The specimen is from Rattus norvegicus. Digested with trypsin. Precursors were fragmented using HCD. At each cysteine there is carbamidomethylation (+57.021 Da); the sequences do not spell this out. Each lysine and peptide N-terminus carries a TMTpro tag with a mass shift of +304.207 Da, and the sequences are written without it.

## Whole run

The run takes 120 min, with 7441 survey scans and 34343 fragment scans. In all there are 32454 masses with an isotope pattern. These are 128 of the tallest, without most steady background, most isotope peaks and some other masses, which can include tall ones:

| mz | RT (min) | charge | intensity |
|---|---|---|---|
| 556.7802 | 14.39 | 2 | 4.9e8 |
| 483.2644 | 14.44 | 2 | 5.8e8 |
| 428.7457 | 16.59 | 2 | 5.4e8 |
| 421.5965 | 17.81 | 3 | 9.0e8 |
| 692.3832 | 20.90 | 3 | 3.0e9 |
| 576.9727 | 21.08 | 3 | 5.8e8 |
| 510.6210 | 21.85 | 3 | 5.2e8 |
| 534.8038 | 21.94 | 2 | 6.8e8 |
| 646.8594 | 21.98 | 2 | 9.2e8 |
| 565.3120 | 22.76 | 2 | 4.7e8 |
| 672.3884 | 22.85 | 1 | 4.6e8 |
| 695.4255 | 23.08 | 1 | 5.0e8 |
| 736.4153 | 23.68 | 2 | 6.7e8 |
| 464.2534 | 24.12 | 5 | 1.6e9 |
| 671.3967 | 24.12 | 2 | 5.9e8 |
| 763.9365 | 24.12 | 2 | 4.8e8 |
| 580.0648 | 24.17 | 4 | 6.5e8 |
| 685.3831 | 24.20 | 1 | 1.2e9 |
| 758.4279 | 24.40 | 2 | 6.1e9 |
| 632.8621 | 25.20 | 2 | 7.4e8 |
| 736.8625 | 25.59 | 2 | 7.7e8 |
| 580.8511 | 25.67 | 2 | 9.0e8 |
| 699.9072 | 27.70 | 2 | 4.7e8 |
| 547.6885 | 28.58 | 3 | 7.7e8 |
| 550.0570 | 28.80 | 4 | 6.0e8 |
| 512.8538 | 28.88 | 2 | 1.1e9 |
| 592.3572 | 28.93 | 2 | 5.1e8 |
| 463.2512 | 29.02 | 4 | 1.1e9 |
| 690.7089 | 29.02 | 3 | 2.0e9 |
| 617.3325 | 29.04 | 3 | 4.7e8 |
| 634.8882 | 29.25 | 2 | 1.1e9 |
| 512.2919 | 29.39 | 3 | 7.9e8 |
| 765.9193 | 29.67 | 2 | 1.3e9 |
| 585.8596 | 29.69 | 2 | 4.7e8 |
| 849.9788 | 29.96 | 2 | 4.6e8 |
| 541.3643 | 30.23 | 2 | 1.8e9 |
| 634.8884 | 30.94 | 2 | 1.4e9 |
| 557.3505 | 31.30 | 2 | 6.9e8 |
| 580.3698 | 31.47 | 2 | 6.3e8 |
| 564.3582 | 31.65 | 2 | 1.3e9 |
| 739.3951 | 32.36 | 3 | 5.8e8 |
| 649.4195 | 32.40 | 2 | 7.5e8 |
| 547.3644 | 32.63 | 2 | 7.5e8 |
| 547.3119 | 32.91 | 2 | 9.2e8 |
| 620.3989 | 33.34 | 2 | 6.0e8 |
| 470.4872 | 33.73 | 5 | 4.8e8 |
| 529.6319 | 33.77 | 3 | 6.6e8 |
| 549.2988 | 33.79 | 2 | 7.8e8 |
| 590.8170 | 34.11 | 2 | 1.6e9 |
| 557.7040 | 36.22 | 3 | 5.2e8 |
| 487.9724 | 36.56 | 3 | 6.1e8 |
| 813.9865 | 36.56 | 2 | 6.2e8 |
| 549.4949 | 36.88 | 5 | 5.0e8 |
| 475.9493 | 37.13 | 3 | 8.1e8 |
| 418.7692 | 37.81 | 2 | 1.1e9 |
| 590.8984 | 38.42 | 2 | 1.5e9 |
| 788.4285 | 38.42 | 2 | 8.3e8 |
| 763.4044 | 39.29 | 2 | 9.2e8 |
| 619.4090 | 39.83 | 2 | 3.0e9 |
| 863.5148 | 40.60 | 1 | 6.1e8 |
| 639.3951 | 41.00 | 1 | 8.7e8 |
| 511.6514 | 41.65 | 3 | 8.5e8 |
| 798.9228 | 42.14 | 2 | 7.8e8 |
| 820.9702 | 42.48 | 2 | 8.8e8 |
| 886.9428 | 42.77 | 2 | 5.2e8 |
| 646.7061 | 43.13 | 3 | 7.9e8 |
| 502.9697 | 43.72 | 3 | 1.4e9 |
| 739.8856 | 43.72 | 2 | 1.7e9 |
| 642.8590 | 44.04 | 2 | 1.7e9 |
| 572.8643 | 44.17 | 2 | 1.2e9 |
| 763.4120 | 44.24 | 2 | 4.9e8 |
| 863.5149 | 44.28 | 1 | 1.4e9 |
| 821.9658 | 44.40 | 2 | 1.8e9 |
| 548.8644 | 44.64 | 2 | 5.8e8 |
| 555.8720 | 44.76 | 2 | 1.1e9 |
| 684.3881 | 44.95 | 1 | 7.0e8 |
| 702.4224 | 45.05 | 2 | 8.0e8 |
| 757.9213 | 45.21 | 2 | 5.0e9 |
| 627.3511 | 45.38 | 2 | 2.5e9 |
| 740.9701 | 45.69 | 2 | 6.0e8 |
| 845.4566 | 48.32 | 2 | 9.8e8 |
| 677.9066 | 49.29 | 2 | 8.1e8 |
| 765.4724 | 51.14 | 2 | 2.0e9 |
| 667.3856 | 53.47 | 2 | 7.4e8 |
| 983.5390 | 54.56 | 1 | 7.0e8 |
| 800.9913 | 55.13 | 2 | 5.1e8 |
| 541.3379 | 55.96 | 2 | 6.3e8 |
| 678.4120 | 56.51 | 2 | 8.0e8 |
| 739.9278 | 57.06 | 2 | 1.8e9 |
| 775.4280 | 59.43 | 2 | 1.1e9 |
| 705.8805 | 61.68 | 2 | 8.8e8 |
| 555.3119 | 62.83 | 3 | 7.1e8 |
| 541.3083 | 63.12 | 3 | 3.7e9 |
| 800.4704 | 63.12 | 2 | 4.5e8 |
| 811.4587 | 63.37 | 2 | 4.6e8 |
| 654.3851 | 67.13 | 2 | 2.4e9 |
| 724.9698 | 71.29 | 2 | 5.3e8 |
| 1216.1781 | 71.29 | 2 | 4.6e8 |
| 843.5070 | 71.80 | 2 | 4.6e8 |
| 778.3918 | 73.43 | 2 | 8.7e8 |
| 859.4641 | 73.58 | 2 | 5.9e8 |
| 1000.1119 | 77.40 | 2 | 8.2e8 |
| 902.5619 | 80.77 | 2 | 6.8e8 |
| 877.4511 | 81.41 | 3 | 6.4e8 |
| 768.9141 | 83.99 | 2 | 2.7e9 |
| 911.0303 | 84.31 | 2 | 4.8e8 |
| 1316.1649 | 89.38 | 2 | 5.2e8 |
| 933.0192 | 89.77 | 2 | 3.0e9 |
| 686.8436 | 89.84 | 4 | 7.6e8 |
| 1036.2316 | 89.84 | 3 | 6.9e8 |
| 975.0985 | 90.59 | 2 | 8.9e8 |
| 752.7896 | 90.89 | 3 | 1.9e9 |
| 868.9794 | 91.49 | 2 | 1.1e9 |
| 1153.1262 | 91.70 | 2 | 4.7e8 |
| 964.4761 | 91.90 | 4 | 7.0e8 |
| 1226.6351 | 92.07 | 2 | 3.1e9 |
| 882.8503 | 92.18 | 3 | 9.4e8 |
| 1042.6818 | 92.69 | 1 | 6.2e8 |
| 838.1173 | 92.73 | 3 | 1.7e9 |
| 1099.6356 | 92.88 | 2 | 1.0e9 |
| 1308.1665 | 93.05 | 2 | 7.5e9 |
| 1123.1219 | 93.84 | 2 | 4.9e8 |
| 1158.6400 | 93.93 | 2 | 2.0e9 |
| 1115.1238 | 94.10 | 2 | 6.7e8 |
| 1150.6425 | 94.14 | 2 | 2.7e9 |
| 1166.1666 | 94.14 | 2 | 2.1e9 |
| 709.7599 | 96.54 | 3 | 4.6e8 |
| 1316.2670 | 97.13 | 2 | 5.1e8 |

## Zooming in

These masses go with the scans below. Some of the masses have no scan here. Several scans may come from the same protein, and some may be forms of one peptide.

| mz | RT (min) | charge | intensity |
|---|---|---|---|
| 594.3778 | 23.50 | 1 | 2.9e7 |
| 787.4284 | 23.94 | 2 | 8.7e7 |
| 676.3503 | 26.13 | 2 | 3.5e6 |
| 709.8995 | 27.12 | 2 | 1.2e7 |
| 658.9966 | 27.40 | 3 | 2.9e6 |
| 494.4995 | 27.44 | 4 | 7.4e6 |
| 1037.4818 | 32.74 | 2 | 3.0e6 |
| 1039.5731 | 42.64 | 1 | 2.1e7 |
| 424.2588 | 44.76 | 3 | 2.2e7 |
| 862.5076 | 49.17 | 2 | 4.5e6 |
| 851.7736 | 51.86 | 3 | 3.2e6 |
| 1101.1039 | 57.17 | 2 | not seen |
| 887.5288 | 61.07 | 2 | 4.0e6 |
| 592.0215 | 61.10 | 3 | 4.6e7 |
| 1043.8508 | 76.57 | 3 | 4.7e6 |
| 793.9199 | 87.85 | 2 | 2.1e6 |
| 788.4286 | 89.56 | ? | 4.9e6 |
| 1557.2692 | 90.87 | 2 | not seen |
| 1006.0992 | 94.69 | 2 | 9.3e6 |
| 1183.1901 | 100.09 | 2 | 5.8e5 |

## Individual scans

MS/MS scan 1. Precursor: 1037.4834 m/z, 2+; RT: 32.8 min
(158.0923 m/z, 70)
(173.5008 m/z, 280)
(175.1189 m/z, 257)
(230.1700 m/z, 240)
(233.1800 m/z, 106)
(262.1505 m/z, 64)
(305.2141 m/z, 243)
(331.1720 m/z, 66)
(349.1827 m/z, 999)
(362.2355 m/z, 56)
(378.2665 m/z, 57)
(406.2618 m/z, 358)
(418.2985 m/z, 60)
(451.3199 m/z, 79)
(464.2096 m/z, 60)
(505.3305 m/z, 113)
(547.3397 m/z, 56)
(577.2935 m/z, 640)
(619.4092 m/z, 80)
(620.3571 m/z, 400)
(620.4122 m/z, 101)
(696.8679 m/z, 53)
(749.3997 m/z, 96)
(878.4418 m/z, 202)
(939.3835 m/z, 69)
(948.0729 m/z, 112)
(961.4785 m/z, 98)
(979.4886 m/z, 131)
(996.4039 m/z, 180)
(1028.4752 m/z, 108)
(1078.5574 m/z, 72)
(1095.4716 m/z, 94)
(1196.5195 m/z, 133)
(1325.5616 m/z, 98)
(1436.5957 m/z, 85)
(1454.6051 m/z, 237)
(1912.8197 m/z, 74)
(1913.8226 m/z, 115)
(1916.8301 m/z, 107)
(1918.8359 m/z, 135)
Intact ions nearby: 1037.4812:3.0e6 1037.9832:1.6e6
Candidates:
1) TVDEETVGSCDLDSSR (confidence 99%)
Ion assignments:
m/z 175.1189: y1+
m/z 262.1505: y2+
m/z 349.1827: y3+
m/z 464.2096: y4+
m/z 577.2935: y5+
m/z 939.3835: y8+
m/z 996.4039: y9+
m/z 1095.4716: y10+
m/z 1196.5195: y11+
m/z 1325.5616: y12+
m/z 1454.6051: y13+
m/z 406.2618: b1+
m/z 505.3305: b2+
m/z 620.3571: b3+
m/z 749.3997: b4+
m/z 878.4418: b5+
m/z 979.4886: b6+
m/z 1078.5574: b7+
m/z 158.0923: y1-NH3+
m/z 331.1720: y3-H2O+
m/z 1436.5957: y13-H2O+
m/z 961.4785: b6-H2O+
m/z 378.2665: a1+
m/z 1028.4752: precursor-H2O++
m/z 305.2141: cleaved tag

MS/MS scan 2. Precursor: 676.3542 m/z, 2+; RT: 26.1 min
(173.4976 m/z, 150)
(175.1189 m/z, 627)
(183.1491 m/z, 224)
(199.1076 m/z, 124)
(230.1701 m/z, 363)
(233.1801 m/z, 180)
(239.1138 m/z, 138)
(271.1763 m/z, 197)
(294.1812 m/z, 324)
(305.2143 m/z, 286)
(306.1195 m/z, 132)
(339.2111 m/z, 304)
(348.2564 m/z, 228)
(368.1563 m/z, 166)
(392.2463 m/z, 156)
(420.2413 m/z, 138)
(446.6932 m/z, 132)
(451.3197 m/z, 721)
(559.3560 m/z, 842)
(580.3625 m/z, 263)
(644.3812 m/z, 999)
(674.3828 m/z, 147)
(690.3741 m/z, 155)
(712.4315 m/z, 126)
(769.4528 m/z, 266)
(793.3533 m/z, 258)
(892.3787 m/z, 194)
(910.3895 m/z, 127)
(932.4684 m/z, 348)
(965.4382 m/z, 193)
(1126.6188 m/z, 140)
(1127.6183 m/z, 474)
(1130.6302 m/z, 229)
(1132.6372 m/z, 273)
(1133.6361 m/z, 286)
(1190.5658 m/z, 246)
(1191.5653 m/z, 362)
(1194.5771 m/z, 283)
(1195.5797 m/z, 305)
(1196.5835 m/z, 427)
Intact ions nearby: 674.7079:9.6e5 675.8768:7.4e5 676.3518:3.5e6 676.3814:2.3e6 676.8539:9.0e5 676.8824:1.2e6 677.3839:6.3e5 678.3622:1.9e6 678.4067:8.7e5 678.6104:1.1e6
Candidates:
1) DEEDTAVLR (confidence 99%)
Ion assignments:
m/z 175.1189: y1+
m/z 559.3560: y5+
m/z 674.3828: y6+
m/z 932.4684: y8+
m/z 420.2413: b1+
m/z 793.3533: b4+
m/z 965.4382: b6+
m/z 271.1763: y2-NH3+
m/z 392.2463: a1+
m/z 305.2143: cleaved tag

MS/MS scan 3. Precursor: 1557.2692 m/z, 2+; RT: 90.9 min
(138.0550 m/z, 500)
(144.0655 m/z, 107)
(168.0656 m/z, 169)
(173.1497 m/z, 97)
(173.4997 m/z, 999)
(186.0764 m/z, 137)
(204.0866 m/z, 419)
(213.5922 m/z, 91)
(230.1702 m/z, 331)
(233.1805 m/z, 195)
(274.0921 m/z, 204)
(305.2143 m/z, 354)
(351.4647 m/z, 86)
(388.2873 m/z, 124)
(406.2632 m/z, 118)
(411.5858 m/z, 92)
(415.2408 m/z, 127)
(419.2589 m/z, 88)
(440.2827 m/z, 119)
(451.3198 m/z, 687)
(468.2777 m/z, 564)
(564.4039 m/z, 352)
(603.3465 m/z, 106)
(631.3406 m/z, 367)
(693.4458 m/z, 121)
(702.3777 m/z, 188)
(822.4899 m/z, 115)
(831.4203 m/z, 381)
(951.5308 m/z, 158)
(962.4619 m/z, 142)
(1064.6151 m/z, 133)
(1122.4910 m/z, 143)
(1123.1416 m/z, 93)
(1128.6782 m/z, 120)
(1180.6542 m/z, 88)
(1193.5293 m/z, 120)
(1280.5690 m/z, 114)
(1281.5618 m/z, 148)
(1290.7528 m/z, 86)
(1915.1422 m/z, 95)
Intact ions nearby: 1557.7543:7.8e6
Candidates:
1) YYAEMCASPGQSDTALLEEELK (confidence 99%)
Ion assignments:
m/z 451.3198: y1+
m/z 564.4039: y2+
m/z 693.4458: y3+
m/z 822.4899: y4+
m/z 951.5308: y5+
m/z 1064.6151: y6+
m/z 468.2777: b1+
m/z 631.3406: b2+
m/z 702.3777: b3+
m/z 831.4203: b4+
m/z 962.4619: b5+
m/z 1122.4910: b6+
m/z 1193.5293: b7+
m/z 1280.5690: b8+
m/z 440.2827: a1+
m/z 603.3465: a2+
m/z 305.2143: cleaved tag
m/z 1281.5618: b8+ iso1

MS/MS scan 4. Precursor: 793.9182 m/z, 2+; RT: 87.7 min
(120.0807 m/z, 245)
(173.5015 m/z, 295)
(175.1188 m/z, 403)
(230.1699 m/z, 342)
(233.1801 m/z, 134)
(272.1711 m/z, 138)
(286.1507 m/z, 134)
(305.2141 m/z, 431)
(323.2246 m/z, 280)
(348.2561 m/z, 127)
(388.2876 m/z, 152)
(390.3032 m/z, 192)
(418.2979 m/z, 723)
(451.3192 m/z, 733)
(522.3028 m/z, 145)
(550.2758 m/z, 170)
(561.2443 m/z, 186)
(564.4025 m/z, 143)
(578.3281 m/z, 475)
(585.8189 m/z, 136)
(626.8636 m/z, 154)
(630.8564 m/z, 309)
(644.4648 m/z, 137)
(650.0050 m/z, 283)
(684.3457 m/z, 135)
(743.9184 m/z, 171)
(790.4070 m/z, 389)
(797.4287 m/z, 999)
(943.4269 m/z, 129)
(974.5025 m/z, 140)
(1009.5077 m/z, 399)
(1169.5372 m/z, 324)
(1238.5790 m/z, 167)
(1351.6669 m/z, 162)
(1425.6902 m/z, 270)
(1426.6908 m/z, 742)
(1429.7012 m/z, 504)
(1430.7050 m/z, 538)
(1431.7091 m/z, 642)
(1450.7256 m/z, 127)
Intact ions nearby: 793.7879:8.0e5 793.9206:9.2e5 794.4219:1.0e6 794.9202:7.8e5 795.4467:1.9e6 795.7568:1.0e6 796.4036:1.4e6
Candidates:
1) LCPDISFFQR (confidence 99%)
Ion assignments:
m/z 175.1188: y1+
m/z 684.3457: y5+
m/z 797.4287: y6+
m/z 1009.5077: y8+
m/z 1169.5372: y9+
m/z 418.2979: b1+
m/z 578.3281: b2+
m/z 790.4070: b4+
m/z 286.1507: y2-NH3+
m/z 390.3032: a1+
m/z 120.0807: immonium F
m/z 305.2141: cleaved tag

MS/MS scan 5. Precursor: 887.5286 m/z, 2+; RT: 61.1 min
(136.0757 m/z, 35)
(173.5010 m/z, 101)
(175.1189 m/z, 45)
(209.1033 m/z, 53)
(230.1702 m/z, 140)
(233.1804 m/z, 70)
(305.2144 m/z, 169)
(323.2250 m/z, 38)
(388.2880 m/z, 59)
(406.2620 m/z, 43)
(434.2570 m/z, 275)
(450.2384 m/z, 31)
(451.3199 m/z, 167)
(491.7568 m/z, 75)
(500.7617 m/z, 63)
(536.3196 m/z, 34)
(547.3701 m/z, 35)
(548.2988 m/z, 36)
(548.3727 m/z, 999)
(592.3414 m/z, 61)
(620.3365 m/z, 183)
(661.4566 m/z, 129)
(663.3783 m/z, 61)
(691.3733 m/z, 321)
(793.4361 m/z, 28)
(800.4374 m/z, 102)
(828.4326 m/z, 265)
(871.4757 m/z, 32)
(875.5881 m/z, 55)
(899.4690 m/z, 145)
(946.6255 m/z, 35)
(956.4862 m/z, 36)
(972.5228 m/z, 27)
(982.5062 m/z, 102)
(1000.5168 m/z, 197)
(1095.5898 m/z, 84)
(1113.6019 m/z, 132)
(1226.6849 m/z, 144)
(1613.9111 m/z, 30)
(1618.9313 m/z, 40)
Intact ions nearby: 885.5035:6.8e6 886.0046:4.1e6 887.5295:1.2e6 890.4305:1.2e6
Candidates:
1) EWAHATIIPK (confidence 99%)
Ion assignments:
m/z 451.3199: y1+
m/z 548.3727: y2+
m/z 661.4566: y3+
m/z 875.5881: y5+
m/z 946.6255: y6+
m/z 434.2570: b1+
m/z 620.3365: b2+
m/z 691.3733: b3+
m/z 828.4326: b4+
m/z 899.4690: b5+
m/z 450.2384: b5++
m/z 1000.5168: b6+
m/z 500.7617: b6++
m/z 1113.6019: b7+
m/z 1226.6849: b8+
m/z 982.5062: b6-H2O+
m/z 491.7568: b6-H2O++
m/z 1095.5898: b7-H2O+
m/z 548.2988: b7-H2O++
m/z 406.2620: a1+
m/z 592.3414: a2+
m/z 663.3783: a3+
m/z 800.4374: a4+
m/z 871.4757: a5+
m/z 972.5228: a6+
m/z 209.1033: int AH
m/z 305.2144: cleaved tag

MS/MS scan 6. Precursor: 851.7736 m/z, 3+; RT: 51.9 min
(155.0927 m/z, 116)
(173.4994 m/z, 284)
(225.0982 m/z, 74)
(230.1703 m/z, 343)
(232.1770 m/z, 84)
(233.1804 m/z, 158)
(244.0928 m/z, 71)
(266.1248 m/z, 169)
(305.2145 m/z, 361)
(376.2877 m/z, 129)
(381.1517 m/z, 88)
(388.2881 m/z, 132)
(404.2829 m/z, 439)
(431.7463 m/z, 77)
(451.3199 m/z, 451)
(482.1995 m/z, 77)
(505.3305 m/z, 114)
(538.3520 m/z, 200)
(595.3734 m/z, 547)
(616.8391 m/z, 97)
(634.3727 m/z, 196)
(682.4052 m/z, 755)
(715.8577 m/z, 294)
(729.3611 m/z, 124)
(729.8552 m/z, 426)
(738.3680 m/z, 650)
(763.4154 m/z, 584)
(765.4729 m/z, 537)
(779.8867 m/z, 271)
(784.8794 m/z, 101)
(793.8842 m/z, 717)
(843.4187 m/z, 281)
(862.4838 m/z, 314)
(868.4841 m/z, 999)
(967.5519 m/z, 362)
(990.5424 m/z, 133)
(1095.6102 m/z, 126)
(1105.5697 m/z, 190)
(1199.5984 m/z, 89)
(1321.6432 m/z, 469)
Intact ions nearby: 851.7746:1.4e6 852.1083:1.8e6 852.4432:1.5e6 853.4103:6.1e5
Candidates:
1) VTEEVQDTDHQVWSGSK (confidence 99%)
Ion assignments:
m/z 451.3199: y1+
m/z 538.3520: y2+
m/z 595.3734: y3+
m/z 682.4052: y4+
m/z 868.4841: y5+
m/z 967.5519: y6+
m/z 1095.6102: y7+
m/z 616.8391: y8++
m/z 404.2829: b1+
m/z 505.3305: b2+
m/z 634.3727: b3+
m/z 763.4154: b4+
m/z 862.4838: b5+
m/z 990.5424: b6+
m/z 1105.5697: b7+
m/z 1321.6432: b9+
m/z 729.8552: b10++
m/z 793.8842: b11++
m/z 843.4187: b12++
m/z 784.8794: b11-H2O++
m/z 376.2877: a1+
m/z 244.0928: int QD
m/z 266.1248: int HQ
m/z 381.1517: int DHQ
m/z 482.1995: int TDHQ
m/z 305.2145: cleaved tag

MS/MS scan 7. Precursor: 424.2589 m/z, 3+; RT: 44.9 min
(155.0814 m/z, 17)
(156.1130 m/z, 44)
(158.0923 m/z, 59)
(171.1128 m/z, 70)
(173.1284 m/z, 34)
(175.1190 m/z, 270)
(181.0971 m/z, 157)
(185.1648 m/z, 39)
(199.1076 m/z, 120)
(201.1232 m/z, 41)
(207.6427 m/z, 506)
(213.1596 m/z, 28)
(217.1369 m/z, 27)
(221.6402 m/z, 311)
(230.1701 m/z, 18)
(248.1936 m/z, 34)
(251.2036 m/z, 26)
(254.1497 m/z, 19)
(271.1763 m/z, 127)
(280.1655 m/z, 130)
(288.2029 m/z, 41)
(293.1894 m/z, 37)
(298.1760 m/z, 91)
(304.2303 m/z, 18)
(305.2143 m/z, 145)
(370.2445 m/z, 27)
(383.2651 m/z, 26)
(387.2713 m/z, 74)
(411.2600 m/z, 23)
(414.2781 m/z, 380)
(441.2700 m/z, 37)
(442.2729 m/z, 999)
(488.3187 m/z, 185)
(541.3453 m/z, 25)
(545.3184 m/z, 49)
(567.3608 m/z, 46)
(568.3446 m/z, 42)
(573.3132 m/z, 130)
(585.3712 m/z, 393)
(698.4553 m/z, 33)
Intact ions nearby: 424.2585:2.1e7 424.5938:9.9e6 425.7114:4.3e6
Candidates:
1) HMLPTVLR (confidence 99%)
Ion assignments:
m/z 175.1190: y1+
m/z 288.2029: y2+
m/z 387.2713: y3+
m/z 488.3187: y4+
m/z 585.3712: y5+
m/z 293.1894: y5++
m/z 698.4553: y6+
m/z 442.2729: b1+
m/z 221.6402: b1++
m/z 573.3132: b2+
m/z 158.0923: y1-NH3+
m/z 271.1763: y2-NH3+
m/z 370.2445: y3-NH3+
m/z 567.3608: y5-H2O+
m/z 568.3446: y5-NH3+
m/z 414.2781: a1+
m/z 545.3184: a2+
m/z 171.1128: int PT-CO
m/z 173.1284: int TV-CO
m/z 181.0971: int PT-H2O
m/z 185.1648: int VL-CO
m/z 199.1076: int PT
m/z 201.1232: int TV
m/z 213.1596: int VL
m/z 280.1655: int PTV-H2O
m/z 298.1760: int PTV
m/z 411.2600: int LPTV
m/z 305.2143: cleaved tag

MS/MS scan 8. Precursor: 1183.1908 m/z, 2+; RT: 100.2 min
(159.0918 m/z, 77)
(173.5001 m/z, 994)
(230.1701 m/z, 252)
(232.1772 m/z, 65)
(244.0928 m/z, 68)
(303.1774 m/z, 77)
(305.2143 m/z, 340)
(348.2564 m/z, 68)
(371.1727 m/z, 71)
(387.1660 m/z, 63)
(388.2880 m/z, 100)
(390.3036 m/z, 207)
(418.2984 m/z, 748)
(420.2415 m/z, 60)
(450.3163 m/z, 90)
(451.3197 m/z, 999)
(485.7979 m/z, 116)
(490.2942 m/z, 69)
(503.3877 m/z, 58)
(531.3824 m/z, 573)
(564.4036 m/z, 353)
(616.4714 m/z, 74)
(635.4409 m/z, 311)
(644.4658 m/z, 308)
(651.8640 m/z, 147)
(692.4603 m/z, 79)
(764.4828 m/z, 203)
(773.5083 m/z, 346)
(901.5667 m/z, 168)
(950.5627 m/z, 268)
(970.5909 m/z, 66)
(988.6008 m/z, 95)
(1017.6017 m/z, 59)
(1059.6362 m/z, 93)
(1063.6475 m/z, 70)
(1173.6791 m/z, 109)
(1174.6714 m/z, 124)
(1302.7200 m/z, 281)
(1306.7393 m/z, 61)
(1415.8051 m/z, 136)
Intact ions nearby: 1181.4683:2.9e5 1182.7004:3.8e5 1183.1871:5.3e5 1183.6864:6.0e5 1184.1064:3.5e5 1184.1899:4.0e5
Candidates:
1) LLLEQSANEIWEAIK (confidence 90%)
Ion assignments:
m/z 451.3197: y1+
m/z 564.4036: y2+
m/z 635.4409: y3+
m/z 764.4828: y4+
m/z 950.5627: y5+
m/z 1063.6475: y6+
m/z 1306.7393: y8+
m/z 418.2984: b1+
m/z 531.3824: b2+
m/z 644.4658: b3+
m/z 773.5083: b4+
m/z 901.5667: b5+
m/z 988.6008: b6+
m/z 1059.6362: b7+
m/z 1173.6791: b8+
m/z 1302.7200: b9+
m/z 1415.8051: b10+
m/z 970.5909: b6-H2O+
m/z 390.3036: a1+
m/z 503.3877: a2+
m/z 616.4714: a3+
m/z 1174.6714: precursor-NH3++
m/z 244.0928: int NE
m/z 387.1660: int WEA
m/z 159.0918: immonium W
m/z 305.2143: cleaved tag

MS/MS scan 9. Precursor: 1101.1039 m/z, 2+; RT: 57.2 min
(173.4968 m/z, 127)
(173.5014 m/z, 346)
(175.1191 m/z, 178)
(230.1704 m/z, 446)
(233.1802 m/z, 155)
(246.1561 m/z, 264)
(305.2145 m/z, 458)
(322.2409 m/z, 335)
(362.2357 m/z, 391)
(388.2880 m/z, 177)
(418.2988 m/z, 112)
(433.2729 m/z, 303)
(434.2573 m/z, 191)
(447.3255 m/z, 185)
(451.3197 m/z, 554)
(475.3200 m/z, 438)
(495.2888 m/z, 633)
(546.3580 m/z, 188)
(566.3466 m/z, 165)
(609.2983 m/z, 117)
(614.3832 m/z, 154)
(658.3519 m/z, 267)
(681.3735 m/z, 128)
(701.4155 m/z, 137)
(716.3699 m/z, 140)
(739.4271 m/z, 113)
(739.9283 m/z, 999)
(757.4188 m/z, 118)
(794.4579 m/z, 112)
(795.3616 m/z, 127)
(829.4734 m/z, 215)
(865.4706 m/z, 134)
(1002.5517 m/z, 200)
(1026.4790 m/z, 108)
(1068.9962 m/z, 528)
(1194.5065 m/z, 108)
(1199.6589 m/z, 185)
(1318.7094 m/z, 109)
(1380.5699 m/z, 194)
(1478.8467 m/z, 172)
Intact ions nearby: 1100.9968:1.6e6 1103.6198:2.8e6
Candidates:
1) GLPEQLQEHAIDDK (confidence 99%)
Ion assignments:
m/z 451.3197: y1+
m/z 566.3466: y2+
m/z 681.3735: y3+
m/z 794.4579: y4+
m/z 1002.5517: y6+
m/z 362.2357: b1+
m/z 475.3200: b2+
m/z 701.4155: b4+
m/z 829.4734: b5+
m/z 1199.6589: b8+
m/z 1318.7094: b9-H2O+
m/z 447.3255: a2+
m/z 305.2145: cleaved tag

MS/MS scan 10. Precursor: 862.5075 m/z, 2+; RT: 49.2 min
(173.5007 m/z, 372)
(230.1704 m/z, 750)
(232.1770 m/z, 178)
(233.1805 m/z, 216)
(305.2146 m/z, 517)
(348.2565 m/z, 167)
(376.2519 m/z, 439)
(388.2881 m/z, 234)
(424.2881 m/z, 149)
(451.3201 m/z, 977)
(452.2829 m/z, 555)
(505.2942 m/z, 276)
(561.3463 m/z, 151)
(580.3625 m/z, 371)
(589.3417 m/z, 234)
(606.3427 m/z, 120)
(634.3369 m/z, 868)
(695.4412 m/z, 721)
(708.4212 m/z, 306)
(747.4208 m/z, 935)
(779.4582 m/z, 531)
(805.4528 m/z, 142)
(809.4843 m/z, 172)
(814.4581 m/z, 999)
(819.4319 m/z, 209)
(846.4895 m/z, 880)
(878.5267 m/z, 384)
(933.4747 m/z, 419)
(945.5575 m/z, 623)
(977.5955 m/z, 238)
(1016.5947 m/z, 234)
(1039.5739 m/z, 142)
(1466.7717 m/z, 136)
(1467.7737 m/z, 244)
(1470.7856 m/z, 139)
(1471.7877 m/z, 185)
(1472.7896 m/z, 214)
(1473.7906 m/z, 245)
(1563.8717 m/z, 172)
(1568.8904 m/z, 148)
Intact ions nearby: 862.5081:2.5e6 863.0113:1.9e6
Candidates:
1) AEEIVVAQEK (confidence 99%)
Ion assignments:
m/z 451.3201: y1+
m/z 580.3625: y2+
m/z 708.4212: y3+
m/z 779.4582: y4+
m/z 878.5267: y5+
m/z 977.5955: y6+
m/z 376.2519: b1+
m/z 505.2942: b2+
m/z 634.3369: b3+
m/z 747.4208: b4+
m/z 846.4895: b5+
m/z 945.5575: b6+
m/z 1016.5947: b7+
m/z 348.2565: a1+
m/z 606.3427: a3+
m/z 305.2146: cleaved tag

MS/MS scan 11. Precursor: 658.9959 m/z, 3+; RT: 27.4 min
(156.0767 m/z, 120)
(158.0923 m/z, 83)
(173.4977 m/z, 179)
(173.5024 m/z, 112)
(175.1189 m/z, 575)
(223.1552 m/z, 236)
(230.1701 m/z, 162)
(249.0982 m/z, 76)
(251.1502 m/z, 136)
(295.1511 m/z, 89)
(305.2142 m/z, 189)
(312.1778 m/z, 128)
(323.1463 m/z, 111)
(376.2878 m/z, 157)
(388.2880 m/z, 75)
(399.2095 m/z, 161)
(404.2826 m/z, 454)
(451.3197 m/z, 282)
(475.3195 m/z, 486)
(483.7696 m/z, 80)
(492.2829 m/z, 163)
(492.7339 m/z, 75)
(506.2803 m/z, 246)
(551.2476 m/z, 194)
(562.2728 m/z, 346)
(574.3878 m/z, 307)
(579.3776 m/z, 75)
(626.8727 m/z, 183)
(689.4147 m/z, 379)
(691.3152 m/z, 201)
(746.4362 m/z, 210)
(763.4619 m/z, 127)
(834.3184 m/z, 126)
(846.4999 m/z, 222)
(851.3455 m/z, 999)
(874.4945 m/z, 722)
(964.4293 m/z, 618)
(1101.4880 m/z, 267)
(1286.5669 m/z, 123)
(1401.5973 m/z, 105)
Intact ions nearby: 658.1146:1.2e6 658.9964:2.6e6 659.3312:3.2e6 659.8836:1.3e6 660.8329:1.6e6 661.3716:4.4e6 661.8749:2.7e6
Candidates:
1) VAVDGQHICEYSHR (confidence 99%)
Ion assignments:
m/z 175.1189: y1+
m/z 312.1778: y2+
m/z 399.2095: y3+
m/z 562.2728: y4+
m/z 691.3152: y5+
m/z 851.3455: y6+
m/z 964.4293: y7+
m/z 1101.4880: y8+
m/z 551.2476: y8++
m/z 1286.5669: y10+
m/z 1401.5973: y11+
m/z 404.2826: b1+
m/z 475.3195: b2+
m/z 574.3878: b3+
m/z 689.4147: b4+
m/z 746.4362: b5+
m/z 874.4945: b6+
m/z 506.2803: b7++
m/z 158.0923: y1-NH3+
m/z 295.1511: y2-NH3+
m/z 834.3184: y6-NH3+
m/z 376.2878: a1+
m/z 846.4999: a6+
m/z 223.1552: int HI-CO
m/z 251.1502: int HI
m/z 323.1463: int GQH
m/z 305.2142: cleaved tag

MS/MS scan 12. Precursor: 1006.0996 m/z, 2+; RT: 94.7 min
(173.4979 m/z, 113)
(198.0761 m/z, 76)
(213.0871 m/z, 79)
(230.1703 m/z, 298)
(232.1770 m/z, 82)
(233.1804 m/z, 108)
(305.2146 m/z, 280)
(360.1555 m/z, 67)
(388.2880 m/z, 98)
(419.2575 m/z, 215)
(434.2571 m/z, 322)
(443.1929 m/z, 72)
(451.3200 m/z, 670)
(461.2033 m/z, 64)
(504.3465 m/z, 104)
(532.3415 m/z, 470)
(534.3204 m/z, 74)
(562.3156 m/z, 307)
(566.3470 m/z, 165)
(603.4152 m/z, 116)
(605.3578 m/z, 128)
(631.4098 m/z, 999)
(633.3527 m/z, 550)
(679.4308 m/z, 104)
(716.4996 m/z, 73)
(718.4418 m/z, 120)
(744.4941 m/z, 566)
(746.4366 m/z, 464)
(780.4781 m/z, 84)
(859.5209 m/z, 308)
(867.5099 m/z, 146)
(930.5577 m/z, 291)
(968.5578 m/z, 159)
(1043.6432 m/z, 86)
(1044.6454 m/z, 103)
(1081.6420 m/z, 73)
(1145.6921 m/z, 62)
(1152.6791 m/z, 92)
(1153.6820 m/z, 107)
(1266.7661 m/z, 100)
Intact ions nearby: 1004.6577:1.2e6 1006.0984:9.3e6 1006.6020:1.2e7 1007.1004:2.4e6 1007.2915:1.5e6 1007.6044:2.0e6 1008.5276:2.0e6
Candidates:
1) EQAILALTSTLDK (confidence 99%)
Ion assignments:
m/z 451.3200: y1+
m/z 566.3470: y2+
m/z 679.4308: y3+
m/z 780.4781: y4+
m/z 867.5099: y5+
m/z 968.5578: y6+
m/z 1081.6420: y7+
m/z 1152.6791: y8+
m/z 434.2571: b1+
m/z 562.3156: b2+
m/z 633.3527: b3+
m/z 746.4366: b4+
m/z 859.5209: b5+
m/z 930.5577: b6+
m/z 1043.6432: b7+
m/z 534.3204: a2+
m/z 605.3578: a3+
m/z 718.4418: a4+
m/z 305.2146: cleaved tag
m/z 1044.6454: b7+ iso1
m/z 1153.6820: y8+ iso1

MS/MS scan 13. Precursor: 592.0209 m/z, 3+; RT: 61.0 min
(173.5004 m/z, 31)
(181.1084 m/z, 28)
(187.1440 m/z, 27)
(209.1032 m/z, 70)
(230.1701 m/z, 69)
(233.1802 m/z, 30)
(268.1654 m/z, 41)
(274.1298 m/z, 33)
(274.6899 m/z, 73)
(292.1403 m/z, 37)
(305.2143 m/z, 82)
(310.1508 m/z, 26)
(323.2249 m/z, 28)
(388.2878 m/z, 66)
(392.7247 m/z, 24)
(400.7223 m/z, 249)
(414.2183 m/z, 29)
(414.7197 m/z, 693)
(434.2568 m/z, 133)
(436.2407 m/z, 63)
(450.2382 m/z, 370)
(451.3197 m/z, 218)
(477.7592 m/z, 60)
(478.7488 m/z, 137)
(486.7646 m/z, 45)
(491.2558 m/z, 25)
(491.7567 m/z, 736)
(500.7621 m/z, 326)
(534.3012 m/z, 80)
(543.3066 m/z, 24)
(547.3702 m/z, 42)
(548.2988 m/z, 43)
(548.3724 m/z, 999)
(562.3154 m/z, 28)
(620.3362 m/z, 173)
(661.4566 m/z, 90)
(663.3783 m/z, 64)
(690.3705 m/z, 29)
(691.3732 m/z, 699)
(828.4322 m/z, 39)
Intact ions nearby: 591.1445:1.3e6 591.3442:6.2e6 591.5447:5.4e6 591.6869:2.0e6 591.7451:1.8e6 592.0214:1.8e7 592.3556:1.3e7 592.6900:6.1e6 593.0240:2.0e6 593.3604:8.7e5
Same neutral mass as scan 5, in a different charge state and at about the same time. Recurring here: that scan's b2+, b3+, b4+, b5++, b6++, y1+, y2+ and y3+.
Candidates:
1) EWAHATIIPK (confidence 99%)
Ion assignments:
m/z 451.3197: y1+
m/z 548.3724: y2+
m/z 274.6899: y2++
m/z 661.4566: y3+
m/z 434.2568: b1+
m/z 620.3362: b2+
m/z 691.3732: b3+
m/z 828.4322: b4+
m/z 414.7197: b4++
m/z 450.2382: b5++
m/z 500.7621: b6++
m/z 491.7567: b6-H2O++
m/z 548.2988: b7-H2O++
m/z 663.3783: a3+
m/z 181.1084: int AH-CO
m/z 209.1032: int AH
m/z 292.1403: int HAT-H2O
m/z 310.1508: int HAT
m/z 305.2143: cleaved tag

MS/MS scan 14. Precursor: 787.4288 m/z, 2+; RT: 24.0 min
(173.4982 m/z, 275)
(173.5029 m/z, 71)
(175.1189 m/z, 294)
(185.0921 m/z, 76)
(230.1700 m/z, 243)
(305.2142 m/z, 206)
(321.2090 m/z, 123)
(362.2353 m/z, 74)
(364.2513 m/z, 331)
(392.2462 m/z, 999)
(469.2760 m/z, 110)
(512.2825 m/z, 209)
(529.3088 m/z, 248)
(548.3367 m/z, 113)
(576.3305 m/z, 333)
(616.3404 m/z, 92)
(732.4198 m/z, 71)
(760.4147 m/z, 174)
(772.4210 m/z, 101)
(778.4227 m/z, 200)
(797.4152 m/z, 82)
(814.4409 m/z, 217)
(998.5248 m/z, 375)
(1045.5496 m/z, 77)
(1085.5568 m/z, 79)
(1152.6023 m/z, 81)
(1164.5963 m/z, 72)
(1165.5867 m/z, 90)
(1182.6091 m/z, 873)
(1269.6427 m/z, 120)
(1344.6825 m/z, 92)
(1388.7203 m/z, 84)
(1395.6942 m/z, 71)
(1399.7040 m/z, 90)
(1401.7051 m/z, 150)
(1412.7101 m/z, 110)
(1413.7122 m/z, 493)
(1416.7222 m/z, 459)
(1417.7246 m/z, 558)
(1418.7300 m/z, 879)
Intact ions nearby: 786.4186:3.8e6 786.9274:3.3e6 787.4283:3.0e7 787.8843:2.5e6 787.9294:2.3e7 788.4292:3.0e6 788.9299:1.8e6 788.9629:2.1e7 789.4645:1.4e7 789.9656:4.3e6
Candidates:
1) SPSPSPTSPGSLR (confidence 99%)
Ion assignments:
m/z 175.1189: y1+
m/z 529.3088: y5+
m/z 616.3404: y6+
m/z 814.4409: y8+
m/z 998.5248: y10+
m/z 1085.5568: y11+
m/z 1182.6091: y12+
m/z 392.2462: b1+
m/z 576.3305: b3+
m/z 760.4147: b5+
m/z 1045.5496: b8+
m/z 512.2825: y5-NH3+
m/z 797.4152: y8-NH3+
m/z 1164.5963: y12-H2O+
m/z 1165.5867: y12-NH3+
m/z 364.2513: a1+
m/z 548.3367: a3+
m/z 732.4198: a5+
m/z 778.4227: precursor-H2O++
m/z 185.0921: int PS
m/z 305.2142: cleaved tag

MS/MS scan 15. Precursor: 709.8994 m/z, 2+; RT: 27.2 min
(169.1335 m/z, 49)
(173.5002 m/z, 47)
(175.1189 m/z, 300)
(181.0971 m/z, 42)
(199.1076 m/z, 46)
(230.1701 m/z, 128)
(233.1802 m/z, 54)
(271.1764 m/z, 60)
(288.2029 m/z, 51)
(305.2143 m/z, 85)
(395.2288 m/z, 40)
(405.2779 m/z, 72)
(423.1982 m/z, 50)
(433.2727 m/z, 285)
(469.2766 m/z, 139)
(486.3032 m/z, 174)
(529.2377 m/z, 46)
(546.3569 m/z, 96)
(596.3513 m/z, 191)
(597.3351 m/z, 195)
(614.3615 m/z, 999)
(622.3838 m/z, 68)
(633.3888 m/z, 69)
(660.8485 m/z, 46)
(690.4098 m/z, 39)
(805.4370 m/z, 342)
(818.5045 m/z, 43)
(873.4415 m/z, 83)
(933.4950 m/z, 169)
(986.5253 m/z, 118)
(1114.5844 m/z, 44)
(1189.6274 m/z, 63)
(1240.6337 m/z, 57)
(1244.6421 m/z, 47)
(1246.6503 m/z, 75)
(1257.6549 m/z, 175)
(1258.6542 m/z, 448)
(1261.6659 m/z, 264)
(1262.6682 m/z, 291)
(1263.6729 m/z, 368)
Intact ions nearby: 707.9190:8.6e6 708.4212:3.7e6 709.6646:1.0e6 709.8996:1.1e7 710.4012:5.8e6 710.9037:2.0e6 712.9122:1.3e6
Candidates:
1) QLSGDQPTIR (confidence 99%)
Ion assignments:
m/z 175.1189: y1+
m/z 288.2029: y2+
m/z 486.3032: y4+
m/z 614.3615: y5+
m/z 873.4415: y8+
m/z 986.5253: y9+
m/z 433.2727: b1+
m/z 546.3569: b2+
m/z 633.3888: b3+
m/z 690.4098: b4+
m/z 805.4370: b5+
m/z 933.4950: b6+
m/z 271.1764: y2-NH3+
m/z 469.2766: y4-NH3+
m/z 596.3513: y5-H2O+
m/z 597.3351: y5-NH3+
m/z 405.2779: a1+
m/z 181.0971: int PT-H2O
m/z 199.1076: int PT
m/z 305.2143: cleaved tag

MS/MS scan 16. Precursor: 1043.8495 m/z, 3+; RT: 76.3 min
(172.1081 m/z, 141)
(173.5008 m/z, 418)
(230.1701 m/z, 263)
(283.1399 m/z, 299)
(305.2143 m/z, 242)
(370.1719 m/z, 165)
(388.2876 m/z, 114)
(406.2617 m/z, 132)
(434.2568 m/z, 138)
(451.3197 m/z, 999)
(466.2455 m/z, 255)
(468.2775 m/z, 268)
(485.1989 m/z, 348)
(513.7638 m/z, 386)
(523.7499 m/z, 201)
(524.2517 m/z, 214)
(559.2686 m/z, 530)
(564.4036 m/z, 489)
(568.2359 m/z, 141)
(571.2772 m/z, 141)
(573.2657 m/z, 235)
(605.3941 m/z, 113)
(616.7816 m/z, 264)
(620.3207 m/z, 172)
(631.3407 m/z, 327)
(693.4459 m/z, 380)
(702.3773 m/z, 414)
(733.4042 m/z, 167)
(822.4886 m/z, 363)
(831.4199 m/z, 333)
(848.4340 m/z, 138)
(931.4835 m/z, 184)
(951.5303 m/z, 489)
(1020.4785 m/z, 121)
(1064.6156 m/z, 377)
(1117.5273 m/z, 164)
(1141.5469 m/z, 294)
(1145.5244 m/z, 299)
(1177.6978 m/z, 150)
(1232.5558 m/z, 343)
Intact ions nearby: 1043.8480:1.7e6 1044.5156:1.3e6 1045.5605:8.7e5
Relative to scan 3, this peptide measures about 16.00 Da heavier. The peaks in common include that scan's b3+, b4+, y1+, y2+, y3+, y4+, y5+ and y6+.
Candidates:
1) YYAEM(ox)CASPGQSDTALLEEELK (confidence 99%)
Ion assignments:
m/z 451.3197: y1+
m/z 564.4036: y2+
m/z 693.4459: y3+
m/z 822.4886: y4+
m/z 951.5303: y5+
m/z 1064.6156: y6+
m/z 1177.6978: y7+
m/z 468.2775: b1+
m/z 631.3407: b2+
m/z 702.3773: b3+
m/z 831.4199: b4+
m/z 1141.5469: y18-NH3++
m/z 1145.5244: b7-CH4SO+
m/z 1232.5558: b8-CH4SO+
m/z 283.1399: int PGQ
m/z 370.1719: int SPGQ
m/z 485.1989: int PGQSD
m/z 305.2143: cleaved tag

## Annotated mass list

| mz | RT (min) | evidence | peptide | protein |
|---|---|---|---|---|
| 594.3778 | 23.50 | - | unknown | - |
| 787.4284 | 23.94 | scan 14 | SPSPSPTSPGSLR | Dclk1 |
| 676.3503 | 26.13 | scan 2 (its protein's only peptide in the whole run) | DEEDTAVLR | Slc39a10 (rests on one peptide) |
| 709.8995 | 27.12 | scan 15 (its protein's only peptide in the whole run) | QLSGDQPTIR | Tesc (rests on one peptide) |
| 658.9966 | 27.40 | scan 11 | VAVDGQHICEYSHR | Lgals5 |
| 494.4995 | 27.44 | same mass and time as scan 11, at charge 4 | VAVDGQHICEYSHR | Lgals5 |
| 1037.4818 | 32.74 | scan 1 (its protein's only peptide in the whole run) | TVDEETVGSCDLDSSR | Dnajc16 (rests on one peptide) |
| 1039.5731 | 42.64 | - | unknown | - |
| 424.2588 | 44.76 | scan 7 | HMLPTVLR | Ppp2r1a |
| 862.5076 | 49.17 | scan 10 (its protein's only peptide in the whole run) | AEEIVVAQEK | Trrap (rests on one peptide) |
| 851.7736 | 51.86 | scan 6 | VTEEVQDTDHQVWSGSK | Os9 |
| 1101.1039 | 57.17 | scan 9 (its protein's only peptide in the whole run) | GLPEQLQEHAIDDK | Safb (rests on one peptide) |
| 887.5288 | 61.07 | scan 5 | EWAHATIIPK | Ppp2r1a |
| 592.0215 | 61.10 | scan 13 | EWAHATIIPK | Ppp2r1a |
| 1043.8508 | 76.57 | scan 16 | YYAEM(ox)CASPGQSDTALLEEELK | Pgm2l1 |
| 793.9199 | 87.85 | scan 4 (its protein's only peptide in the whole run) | LCPDISFFQR | Tbc1d13 (rests on one peptide) |
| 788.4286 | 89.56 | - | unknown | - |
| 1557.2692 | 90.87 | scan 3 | YYAEMCASPGQSDTALLEEELK | Pgm2l1 |
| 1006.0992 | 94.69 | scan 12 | EQAILALTSTLDK | Os9 |
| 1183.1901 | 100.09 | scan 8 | LLLEQSANEIWEAIK | Atg7 |

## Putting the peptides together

- Scans 5, 7 and 13: 2 peptides of Protein phosphatase 2 scaffold subunit A alpha (Ppp2r1a, A0ABK0M661). These scans cover residues 476-485 and 520-527 of its 593 residues.
- Scans 6 and 12: 2 peptides of Protein OS-9 (Os9, Q5RKH6). These scans cover residues 272-288 and 486-498 of its 666 residues.